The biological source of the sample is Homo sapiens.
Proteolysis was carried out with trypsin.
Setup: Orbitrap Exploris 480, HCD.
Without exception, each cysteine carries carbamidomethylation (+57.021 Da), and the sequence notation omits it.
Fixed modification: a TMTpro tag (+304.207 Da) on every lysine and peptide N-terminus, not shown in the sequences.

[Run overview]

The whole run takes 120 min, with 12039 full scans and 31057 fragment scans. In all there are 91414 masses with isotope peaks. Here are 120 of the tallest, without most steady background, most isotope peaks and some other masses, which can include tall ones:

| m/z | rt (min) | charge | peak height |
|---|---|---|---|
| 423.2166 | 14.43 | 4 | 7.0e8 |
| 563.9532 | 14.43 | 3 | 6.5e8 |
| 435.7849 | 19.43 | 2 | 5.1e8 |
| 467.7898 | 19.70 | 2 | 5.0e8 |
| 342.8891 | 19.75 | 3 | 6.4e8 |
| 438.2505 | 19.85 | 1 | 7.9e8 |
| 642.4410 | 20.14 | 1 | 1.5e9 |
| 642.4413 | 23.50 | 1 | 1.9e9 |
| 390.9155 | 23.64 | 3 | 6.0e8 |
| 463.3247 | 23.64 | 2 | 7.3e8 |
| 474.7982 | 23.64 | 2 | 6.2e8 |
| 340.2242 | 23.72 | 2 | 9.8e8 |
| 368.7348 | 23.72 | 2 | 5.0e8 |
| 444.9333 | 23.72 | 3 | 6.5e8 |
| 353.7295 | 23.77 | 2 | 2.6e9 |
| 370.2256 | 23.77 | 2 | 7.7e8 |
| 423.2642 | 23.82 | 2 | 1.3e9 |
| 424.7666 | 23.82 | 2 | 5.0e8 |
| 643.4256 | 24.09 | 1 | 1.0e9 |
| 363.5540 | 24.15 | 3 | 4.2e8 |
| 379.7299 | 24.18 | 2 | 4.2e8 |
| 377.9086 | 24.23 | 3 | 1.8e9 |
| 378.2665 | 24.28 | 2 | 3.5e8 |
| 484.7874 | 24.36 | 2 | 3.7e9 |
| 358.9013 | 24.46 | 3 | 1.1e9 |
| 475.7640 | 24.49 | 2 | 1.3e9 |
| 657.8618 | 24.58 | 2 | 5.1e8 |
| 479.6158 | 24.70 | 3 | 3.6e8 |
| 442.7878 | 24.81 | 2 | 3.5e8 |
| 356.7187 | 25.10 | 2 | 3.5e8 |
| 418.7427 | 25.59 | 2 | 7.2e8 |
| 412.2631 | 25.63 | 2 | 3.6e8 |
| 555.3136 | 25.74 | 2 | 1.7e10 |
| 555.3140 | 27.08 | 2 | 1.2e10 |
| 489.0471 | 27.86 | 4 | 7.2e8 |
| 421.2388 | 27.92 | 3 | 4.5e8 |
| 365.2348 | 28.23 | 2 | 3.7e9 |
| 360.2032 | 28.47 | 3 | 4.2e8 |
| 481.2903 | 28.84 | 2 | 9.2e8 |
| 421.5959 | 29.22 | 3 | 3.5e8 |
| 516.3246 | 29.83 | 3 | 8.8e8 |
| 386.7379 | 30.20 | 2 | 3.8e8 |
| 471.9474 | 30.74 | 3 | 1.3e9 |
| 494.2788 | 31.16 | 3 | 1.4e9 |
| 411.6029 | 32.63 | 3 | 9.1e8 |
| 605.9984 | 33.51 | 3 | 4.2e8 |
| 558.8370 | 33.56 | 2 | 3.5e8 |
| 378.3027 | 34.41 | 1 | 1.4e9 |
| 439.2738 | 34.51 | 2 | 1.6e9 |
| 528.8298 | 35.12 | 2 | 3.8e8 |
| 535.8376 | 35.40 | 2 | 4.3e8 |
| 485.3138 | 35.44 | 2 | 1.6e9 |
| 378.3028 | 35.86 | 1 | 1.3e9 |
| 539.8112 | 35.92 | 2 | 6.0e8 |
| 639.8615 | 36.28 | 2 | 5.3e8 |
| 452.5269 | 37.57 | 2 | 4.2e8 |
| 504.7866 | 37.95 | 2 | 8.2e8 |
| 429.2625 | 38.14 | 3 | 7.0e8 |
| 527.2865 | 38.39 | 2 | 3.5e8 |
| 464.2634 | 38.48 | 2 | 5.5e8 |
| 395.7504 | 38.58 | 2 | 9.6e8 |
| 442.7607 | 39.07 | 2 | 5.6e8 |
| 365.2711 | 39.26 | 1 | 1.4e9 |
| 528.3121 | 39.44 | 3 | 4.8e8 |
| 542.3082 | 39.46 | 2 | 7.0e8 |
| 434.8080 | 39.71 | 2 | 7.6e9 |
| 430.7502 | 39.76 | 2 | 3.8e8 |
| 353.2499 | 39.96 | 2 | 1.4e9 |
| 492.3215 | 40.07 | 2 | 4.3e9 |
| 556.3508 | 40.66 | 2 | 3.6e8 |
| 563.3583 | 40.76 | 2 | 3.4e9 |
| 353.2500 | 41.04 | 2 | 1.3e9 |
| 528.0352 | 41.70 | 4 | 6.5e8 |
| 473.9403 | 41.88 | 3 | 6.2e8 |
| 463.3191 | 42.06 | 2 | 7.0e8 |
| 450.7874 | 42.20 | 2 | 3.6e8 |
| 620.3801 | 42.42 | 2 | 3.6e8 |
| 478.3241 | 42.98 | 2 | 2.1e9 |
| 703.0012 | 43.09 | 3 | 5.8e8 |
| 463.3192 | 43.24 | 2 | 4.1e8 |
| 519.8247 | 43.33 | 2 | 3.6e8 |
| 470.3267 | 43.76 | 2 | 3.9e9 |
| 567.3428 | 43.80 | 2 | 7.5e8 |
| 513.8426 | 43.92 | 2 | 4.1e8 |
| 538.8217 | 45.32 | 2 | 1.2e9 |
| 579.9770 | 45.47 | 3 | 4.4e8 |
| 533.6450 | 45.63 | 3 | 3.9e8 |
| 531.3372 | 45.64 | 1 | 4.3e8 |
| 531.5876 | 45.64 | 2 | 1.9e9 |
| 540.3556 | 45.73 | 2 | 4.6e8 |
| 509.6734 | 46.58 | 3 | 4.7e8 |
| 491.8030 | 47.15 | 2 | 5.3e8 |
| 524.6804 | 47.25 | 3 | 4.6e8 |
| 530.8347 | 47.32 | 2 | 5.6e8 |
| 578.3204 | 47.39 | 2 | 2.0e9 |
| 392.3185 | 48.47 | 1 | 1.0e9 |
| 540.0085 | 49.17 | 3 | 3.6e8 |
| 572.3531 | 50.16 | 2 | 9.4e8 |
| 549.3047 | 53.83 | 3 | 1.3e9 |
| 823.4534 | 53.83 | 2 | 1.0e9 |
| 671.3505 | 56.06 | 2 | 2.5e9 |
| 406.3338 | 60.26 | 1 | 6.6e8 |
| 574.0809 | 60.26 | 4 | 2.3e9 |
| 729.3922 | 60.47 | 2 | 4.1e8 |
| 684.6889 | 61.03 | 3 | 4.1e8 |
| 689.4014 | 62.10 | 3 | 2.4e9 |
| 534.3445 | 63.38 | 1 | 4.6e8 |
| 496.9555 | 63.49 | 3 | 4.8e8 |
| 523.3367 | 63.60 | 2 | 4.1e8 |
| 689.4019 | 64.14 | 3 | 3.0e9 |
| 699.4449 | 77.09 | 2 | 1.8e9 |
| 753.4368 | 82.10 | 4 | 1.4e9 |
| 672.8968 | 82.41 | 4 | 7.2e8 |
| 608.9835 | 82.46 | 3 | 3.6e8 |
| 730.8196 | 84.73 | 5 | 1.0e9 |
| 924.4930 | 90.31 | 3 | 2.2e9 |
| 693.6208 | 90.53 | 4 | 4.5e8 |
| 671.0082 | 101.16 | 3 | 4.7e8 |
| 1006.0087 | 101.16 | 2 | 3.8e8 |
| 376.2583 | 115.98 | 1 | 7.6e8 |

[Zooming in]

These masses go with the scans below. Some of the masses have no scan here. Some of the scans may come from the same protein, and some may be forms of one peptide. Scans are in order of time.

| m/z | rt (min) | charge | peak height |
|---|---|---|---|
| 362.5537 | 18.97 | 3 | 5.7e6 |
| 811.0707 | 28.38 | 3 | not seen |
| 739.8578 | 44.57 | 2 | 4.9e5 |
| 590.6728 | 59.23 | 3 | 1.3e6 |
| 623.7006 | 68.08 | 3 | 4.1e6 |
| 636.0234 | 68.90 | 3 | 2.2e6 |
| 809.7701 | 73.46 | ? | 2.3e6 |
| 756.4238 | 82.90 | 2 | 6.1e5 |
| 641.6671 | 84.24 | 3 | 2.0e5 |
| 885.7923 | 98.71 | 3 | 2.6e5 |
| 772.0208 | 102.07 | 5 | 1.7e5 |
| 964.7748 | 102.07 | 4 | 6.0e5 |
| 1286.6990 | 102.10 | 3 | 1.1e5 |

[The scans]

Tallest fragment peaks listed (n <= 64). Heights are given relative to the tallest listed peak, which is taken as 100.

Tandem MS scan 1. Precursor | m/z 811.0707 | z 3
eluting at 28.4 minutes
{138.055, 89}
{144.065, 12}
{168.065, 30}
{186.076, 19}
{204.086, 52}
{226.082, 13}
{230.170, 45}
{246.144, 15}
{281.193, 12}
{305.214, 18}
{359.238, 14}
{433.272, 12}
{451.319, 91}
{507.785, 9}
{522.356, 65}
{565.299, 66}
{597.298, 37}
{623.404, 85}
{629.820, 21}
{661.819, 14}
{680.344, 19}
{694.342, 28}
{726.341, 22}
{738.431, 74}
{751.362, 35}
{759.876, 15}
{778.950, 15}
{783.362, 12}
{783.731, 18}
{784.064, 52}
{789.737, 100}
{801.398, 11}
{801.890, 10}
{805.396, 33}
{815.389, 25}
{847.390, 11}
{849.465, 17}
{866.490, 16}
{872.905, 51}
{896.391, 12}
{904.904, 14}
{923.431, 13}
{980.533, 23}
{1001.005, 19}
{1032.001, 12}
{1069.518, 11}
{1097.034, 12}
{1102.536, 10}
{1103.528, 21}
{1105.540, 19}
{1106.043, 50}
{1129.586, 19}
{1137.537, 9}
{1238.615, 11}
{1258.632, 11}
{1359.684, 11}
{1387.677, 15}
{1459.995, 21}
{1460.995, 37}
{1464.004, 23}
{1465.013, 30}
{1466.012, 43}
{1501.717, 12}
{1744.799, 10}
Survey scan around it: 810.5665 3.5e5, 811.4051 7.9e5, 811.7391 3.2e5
Ion assignments:
305.214 tag ion
451.319 y1
522.356 y2
597.298 b7++
623.404 y3
661.819 b8++
726.341 b9++
738.431 y4
783.362 b10++
789.737 precursor-CH4SO+++
805.396 precursor-NH3+++
847.390 b11++
849.465 y5-NH3
866.490 y5
896.391 b12-NH3++
904.904 b12++
980.533 y6
1129.586 b7-CH4SO
1238.615 y8
1258.632 b8-CH4SO
1387.677 b9-CH4SO
1501.717 b10-CH4SO
1744.799 b12-CH4SO
Top hit: RQM[Oxidation]VNEDEENQDTAK
Confidence: near certain, 99%
From: Nexilin (NEXN, Q0ZGT2)

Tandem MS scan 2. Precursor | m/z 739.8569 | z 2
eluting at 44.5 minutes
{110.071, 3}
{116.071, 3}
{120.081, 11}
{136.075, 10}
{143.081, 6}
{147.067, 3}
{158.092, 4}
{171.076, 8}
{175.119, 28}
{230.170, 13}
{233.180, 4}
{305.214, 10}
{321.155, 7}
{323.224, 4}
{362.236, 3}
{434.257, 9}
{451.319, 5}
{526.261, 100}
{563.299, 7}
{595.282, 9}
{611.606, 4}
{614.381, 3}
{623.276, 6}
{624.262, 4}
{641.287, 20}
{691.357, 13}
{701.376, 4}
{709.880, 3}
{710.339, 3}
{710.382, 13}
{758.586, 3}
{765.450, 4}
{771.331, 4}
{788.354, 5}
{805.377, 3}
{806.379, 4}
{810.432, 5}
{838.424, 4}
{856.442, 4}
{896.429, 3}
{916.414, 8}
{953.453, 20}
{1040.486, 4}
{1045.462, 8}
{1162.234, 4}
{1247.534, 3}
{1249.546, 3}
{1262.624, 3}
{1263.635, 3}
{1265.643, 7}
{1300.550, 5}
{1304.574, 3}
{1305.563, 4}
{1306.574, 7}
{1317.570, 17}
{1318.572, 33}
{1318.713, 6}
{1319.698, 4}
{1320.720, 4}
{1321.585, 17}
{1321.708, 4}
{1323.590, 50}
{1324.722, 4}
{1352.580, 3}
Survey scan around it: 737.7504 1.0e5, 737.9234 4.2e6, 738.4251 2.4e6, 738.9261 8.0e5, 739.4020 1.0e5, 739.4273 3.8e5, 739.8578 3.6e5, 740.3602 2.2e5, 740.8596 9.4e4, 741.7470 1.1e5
Ion assignments:
120.081 immonium F
136.075 immonium Y
158.092 y1-NH3
175.119 y1
305.214 tag ion
321.155 y2-NH3
434.257 b1
526.261 y4
563.299 b2
623.276 y5-H2O
624.262 y5-NH3
641.287 y5
691.357 b3
771.331 y6-NH3
788.354 y6
810.432 a4
838.424 b4
916.414 y7
953.453 b5
1040.486 b6
1045.462 y8
Top hit: EEQFN[Deamidated]STYR
Confidence: near certain, 99%
From: Immunoglobulin heavy constant gamma 4 (IGHG4, P01861)

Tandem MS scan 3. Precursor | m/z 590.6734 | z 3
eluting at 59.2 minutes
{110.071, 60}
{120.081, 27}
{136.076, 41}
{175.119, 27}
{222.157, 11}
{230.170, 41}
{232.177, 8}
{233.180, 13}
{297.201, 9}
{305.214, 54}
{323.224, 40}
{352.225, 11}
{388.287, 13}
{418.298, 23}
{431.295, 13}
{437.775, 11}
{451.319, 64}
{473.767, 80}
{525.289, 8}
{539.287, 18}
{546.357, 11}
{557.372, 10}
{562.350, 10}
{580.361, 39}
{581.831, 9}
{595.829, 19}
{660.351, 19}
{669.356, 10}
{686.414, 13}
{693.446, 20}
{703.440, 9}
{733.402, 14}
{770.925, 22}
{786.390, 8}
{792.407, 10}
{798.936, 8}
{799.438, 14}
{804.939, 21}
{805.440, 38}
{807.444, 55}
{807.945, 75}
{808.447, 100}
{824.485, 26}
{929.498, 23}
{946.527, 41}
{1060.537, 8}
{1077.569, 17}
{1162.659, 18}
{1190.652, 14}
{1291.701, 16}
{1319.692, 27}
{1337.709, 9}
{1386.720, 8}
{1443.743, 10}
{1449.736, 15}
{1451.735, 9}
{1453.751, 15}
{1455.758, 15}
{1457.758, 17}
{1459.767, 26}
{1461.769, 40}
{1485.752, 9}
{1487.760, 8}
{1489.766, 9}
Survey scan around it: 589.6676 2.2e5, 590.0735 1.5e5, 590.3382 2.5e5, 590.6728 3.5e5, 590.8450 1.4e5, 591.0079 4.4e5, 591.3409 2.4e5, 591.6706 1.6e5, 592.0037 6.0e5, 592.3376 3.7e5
Ion assignments:
305.214 tag ion
352.225 b3++
451.319 y1
473.767 b5++
525.289 y6-H2O++
539.287 b6++
557.372 b2-NH3
562.350 y2-H2O
580.361 y2
595.829 b7++
660.351 b8++
686.414 b3-NH3
693.446 y3
703.440 b3
824.485 y4
929.498 b5-NH3
946.527 b5
1060.537 b6-NH3
1077.569 b6
1162.659 a7
1190.652 b7
1291.701 a8
1319.692 b8
Top hit: RIEQDMLEK
Confidence: near certain, 98%
From: Nexilin (NEXN, Q0ZGT2)

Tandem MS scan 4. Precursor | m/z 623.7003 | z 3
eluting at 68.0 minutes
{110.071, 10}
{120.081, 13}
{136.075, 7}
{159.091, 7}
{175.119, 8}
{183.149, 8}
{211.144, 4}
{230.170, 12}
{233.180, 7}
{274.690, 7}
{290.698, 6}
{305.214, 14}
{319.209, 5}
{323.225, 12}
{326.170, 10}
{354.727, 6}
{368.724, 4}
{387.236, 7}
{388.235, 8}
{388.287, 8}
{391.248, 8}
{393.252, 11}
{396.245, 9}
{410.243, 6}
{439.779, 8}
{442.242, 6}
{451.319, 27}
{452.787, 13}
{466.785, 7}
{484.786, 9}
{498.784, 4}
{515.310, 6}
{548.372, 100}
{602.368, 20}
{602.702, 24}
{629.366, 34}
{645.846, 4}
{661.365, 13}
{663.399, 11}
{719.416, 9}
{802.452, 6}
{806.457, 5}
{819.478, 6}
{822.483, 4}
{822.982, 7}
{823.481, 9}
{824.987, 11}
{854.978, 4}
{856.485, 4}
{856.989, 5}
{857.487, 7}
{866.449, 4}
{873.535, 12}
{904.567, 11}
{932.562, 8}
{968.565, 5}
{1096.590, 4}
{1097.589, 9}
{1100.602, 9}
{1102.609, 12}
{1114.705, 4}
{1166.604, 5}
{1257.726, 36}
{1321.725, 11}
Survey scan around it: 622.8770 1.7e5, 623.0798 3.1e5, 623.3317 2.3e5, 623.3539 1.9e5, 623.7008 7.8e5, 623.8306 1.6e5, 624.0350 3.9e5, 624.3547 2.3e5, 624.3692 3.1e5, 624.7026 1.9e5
Ion assignments:
120.081 immonium F
274.690 y2++
305.214 tag ion
326.170 internal PLD
368.724 b3++
442.242 b4++
451.319 y1
498.784 b5++
548.372 y2
602.368 precursor-CH4SO+++
602.702 precursor-CH4SO+++ isotope
661.365 b8++
663.399 y3
719.416 b3-NH3
819.478 b4-CH4SO
866.449 b4-NH3
873.535 y5
932.562 b5-CH4SO
1257.726 b8-CH4SO
1321.725 b8
Top hit: RFQM[Oxidation]IPLDPK
Confidence: near certain, 99%
From: Thrombospondin-1 (THBS1, P07996)

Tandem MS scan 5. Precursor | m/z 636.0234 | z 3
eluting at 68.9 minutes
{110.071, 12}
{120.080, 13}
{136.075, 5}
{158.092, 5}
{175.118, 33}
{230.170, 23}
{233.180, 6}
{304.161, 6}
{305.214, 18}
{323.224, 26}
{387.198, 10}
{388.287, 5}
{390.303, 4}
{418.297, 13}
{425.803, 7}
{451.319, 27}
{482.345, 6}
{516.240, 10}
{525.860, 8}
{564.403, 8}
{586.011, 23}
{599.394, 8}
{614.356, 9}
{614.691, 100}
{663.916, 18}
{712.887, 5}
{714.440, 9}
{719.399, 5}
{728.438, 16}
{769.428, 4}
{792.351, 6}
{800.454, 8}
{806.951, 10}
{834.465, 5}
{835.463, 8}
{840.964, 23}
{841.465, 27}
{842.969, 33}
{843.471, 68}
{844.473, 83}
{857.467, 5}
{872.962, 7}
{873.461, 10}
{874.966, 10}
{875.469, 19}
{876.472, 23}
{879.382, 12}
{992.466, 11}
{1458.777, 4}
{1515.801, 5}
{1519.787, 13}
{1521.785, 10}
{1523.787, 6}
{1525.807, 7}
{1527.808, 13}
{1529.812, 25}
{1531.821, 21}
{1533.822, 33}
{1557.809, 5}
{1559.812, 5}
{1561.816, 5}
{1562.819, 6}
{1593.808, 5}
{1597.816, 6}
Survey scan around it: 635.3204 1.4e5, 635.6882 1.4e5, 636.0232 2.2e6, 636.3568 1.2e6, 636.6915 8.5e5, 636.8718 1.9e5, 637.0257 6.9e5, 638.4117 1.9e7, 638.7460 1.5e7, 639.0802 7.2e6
Ion assignments:
120.080 immonium F
158.092 y1-NH3
175.118 y1
304.161 y2
305.214 tag ion
387.198 y3-CH4SO
390.303 a1
418.297 b1
425.803 b2++
482.345 b3++
516.240 y4-CH4SO
525.860 b4++
599.394 b5++
614.691 precursor-CH4SO+++
663.916 b6++
728.438 b7++
792.351 y6-CH4SO
857.467 b9-H2O++
879.382 y7-CH4SO
992.466 y8-CH4SO
Top hit: LKLSFEEM[Oxidation]ER
Confidence: very likely, 90%
From: Nexilin (NEXN, Q0ZGT2)

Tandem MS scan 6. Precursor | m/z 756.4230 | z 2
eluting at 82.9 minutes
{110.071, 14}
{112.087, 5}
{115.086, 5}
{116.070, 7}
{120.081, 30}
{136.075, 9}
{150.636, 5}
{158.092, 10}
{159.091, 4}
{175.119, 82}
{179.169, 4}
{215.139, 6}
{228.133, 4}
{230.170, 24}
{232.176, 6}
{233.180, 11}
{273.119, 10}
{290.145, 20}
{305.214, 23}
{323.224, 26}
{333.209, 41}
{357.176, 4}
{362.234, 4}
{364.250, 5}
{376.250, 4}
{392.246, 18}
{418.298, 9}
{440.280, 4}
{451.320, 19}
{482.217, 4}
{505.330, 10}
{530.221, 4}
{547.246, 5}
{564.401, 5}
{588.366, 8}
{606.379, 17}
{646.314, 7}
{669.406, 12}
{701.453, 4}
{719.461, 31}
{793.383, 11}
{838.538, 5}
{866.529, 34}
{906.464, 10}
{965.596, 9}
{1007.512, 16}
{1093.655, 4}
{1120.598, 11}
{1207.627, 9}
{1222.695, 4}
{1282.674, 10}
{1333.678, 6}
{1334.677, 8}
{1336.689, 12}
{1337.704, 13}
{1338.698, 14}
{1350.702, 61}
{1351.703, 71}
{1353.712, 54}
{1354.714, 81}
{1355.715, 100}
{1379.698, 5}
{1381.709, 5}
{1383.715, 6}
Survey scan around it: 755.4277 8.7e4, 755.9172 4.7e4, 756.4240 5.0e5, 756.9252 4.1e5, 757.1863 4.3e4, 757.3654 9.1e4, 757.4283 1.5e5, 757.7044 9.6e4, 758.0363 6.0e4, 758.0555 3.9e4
Ion assignments:
112.087 immonium R-NH3
120.081 immonium F
158.092 y1-NH3
175.119 y1
273.119 y2-NH3
290.145 y2
305.214 tag ion
357.176 internal VQE
364.250 a1
392.246 b1
505.330 b2
530.221 y4-NH3
547.246 y4
588.366 b3-H2O
606.379 b3
646.314 y5
701.453 b4-H2O
719.461 b4
793.383 y6
838.538 a5
866.529 b5
906.464 y7
965.596 b6
1007.512 y8
1093.655 b7
1120.598 y9
1222.695 b8
Top hit: SITLFVQEDR
Confidence: near certain, 99%
From: Thrombospondin-1 (THBS1, P07996)

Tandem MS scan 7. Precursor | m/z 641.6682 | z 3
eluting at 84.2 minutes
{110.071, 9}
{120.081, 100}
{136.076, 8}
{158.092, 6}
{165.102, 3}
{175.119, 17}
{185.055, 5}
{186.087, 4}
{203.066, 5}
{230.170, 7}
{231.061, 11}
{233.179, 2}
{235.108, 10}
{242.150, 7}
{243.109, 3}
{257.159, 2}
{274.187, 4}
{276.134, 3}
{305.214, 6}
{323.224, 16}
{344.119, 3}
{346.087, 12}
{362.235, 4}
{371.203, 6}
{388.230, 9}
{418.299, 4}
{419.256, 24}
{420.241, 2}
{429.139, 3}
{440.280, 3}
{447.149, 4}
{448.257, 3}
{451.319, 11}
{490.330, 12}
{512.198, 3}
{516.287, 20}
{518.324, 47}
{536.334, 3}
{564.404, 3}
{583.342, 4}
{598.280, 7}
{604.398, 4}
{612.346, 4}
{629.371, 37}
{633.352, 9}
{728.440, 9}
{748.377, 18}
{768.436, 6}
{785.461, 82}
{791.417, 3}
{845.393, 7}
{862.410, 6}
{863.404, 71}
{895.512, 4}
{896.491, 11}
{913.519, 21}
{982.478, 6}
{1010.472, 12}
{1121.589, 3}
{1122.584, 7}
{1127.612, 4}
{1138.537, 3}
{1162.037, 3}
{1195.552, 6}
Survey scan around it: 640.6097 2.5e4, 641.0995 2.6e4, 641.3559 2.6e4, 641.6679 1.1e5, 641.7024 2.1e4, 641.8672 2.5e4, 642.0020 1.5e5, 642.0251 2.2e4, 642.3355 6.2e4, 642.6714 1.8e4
Ion assignments:
120.081 immonium F
158.092 y1-NH3
175.119 y1
186.087 internal QG
203.066 internal N[Deamidated]D-CO
231.061 internal N[Deamidated]D
242.150 internal LQ
243.109 internal QN
257.159 y2-NH3
274.187 y2
276.134 internal FQ
305.214 tag ion
346.087 internal N[Deamidated]DN[Deamidated]
362.235 b1
371.203 y3-NH3
388.230 y3
419.256 b2
490.330 a3
516.287 y4
518.324 b3
612.346 y5-NH3
629.371 y5
633.352 b4
728.440 y6
748.377 b5
768.436 y7-NH3
785.461 y7
845.393 b6-H2O
863.404 b6
896.491 y8-NH3
913.519 y8
982.478 a7
1010.472 b7
1138.537 b8
1195.552 b9
Top hit: GGVN[Deamidated]DN[Deamidated]FQGVLQNVR
Confidence: near certain, 99%
From: Thrombospondin-1 (THBS1, P07996)

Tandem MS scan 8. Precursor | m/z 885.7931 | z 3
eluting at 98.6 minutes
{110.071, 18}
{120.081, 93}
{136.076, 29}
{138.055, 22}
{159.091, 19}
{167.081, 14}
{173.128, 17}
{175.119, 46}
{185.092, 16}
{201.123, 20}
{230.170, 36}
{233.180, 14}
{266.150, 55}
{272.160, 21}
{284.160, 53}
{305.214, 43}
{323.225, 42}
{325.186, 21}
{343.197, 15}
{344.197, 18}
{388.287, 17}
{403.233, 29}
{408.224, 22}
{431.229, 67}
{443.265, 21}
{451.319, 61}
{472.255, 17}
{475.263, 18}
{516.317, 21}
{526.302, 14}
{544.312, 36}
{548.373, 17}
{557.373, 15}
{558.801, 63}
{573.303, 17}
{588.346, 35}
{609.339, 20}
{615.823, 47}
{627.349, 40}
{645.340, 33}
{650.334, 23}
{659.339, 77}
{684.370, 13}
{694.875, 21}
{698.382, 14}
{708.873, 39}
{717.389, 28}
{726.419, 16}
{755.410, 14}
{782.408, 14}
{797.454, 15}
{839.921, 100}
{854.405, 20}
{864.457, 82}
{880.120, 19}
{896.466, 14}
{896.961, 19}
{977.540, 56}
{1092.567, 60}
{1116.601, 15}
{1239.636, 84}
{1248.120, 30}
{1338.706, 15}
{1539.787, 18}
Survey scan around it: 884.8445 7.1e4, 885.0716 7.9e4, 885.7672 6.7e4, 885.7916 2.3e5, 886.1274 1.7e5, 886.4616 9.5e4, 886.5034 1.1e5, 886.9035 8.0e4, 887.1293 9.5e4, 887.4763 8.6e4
Ion assignments:
120.081 immonium F
175.119 y1
272.160 internal LTG
305.214 tag ion
343.197 internal LTGA
475.263 y5
557.373 b2-NH3
558.801 b8++
588.346 y6
615.823 b9++
650.334 b10-H2O++
659.339 b10++
708.873 b11++
717.389 y7
782.408 b12++
839.921 b13++
864.457 y8
880.120 precursor-NH3+++
896.466 b14++
896.961 b14++ isotope
977.540 y9
1092.567 y10
1116.601 b8
1239.636 y11
1338.706 y12
1539.787 y14
Top hit: RIPESGGDNSVFDIFELTGAAR
Confidence: near certain, 99%
From: Thrombospondin-1 (THBS1, P07996)

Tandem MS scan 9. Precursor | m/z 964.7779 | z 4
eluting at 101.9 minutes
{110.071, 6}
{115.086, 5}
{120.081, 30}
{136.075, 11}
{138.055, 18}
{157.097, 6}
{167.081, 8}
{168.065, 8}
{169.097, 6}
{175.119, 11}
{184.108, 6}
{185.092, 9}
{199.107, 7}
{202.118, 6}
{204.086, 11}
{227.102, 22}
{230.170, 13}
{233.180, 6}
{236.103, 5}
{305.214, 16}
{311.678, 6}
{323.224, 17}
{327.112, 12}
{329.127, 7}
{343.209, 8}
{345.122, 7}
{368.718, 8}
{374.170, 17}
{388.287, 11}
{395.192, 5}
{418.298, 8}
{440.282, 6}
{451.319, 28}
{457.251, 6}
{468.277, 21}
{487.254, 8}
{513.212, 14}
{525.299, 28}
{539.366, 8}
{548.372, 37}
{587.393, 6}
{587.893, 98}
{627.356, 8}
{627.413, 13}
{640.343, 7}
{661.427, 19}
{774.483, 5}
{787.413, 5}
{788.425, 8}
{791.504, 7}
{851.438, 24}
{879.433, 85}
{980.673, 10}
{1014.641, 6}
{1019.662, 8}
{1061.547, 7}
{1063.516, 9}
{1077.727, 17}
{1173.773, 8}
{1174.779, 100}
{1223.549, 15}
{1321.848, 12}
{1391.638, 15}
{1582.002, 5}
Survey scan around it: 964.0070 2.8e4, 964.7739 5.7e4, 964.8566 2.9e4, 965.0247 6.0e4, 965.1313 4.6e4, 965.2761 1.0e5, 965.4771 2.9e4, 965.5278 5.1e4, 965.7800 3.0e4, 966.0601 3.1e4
Ion assignments:
120.081 immonium F
136.075 immonium Y
157.097 internal PS-CO
167.081 internal PS-H2O
169.097 internal PA
185.092 internal PS
199.107 internal PE-CO
227.102 internal PE
305.214 tag ion
327.112 internal CPS-H2O
329.127 internal CPA
345.122 internal CPS
374.170 internal PEF
395.192 internal PAPE
440.282 a1
451.319 y1
468.277 b1
487.254 internal PEFL
513.212 internal PSCPA
525.299 b2
539.366 y4++
548.372 y2
587.893 y5++
627.413 internal PPK
661.427 y6++
774.483 internal FPPK
791.504 y8++
851.438 a5
879.433 b5
980.673 y3
1063.516 b7
1077.727 y4
1174.779 y5
1223.549 b8
1321.848 y6
1391.638 b10
1582.002 y8
Top hit: YGPPCPSCPAPEFLGGPSVFLFPPKPK
Confidence: near certain, 99%
From: Immunoglobulin heavy constant gamma 4 (IGHG4, P01861)

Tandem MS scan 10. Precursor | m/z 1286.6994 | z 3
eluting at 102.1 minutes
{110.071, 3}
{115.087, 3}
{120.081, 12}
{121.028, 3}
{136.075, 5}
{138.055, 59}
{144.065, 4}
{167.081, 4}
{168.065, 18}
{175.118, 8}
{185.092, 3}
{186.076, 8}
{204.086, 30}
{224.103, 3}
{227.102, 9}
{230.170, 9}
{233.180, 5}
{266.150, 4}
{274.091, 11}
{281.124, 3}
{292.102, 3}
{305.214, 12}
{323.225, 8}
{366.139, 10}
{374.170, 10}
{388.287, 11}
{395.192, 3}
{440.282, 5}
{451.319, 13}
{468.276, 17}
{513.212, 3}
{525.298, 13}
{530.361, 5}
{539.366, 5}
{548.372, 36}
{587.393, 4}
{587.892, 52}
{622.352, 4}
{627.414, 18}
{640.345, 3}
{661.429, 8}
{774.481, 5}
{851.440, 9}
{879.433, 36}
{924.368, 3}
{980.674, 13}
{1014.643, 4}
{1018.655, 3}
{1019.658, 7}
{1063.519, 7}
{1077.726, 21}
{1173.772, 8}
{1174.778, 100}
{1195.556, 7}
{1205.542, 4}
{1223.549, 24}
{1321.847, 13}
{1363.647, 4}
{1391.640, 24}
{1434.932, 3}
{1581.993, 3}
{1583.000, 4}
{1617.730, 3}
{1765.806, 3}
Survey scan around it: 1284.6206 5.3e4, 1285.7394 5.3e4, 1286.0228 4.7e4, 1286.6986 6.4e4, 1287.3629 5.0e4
Ion assignments:
120.081 immonium F
136.075 immonium Y
167.081 internal PS-H2O
185.092 internal PS
227.102 internal PE
266.150 internal PAP
305.214 tag ion
374.170 internal PEF
395.192 internal PAPE
440.282 a1
451.319 y1
468.276 b1
513.212 internal PSCPA
525.298 b2
530.361 y2-H2O
539.366 y4++
548.372 y2
587.892 y5++
622.352 b3
627.414 internal PPK
661.429 y6++
774.481 internal FPPK
851.440 a5
879.433 b5
980.674 y3
1063.519 b7
1077.726 y4
1174.778 y5
1195.556 a8
1205.542 b8-H2O
1223.549 b8
1321.847 y6
1363.647 a10
1391.640 b10
1434.932 y7
1581.993 y8
1583.000 y8 isotope
1617.730 b12
Top hit: YGPPCPSCPAPEFLGGPSVFLFPPKPK picked at isotope +2
Confidence: near certain, 99%
From: Immunoglobulin heavy constant gamma 4 (IGHG4, P01861)

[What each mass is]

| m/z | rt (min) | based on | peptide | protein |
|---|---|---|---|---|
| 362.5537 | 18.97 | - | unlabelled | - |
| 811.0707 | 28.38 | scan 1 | RQM[Oxidation]VNEDEENQDTAK | NEXN |
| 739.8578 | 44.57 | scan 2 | EEQFN[Deamidated]STYR | IGHG4 |
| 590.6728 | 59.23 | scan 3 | RIEQDMLEK | NEXN |
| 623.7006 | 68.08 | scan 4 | RFQM[Oxidation]IPLDPK | THBS1 |
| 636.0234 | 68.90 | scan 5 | LKLSFEEM[Oxidation]ER | NEXN |
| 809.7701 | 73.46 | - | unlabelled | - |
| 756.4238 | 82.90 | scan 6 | SITLFVQEDR | THBS1 |
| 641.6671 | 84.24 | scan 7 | GGVN[Deamidated]DN[Deamidated]FQGVLQNVR | THBS1 |
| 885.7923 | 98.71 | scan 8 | RIPESGGDNSVFDIFELTGAAR | THBS1 |
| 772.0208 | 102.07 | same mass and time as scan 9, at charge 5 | YGPPCPSCPAPEFLGGPSVFLFPPKPK | IGHG4 |
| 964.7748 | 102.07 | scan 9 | YGPPCPSCPAPEFLGGPSVFLFPPKPK | IGHG4 |
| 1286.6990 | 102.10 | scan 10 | YGPPCPSCPAPEFLGGPSVFLFPPKPK picked at isotope +2 | IGHG4 |

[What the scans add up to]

- Scans 1, 3 and 5: 3 peptides of Nexilin (NEXN, Q0ZGT2). These scans cover residues 128-136, 286-300 and 310-319 of its 675 residues.
- Scans 2, 9 and 10: 2 peptides of Immunoglobulin heavy constant gamma 4 (IGHG4, P01861). These scans cover residues 102-128 and 173-181 of its 396 residues.
- Scans 4, 6, 7 and 8: 4 peptides of Thrombospondin-1 (THBS1, P07996). These scans cover residues 20-41, 155-164, 202-216 and 959-968 of its 1170 residues.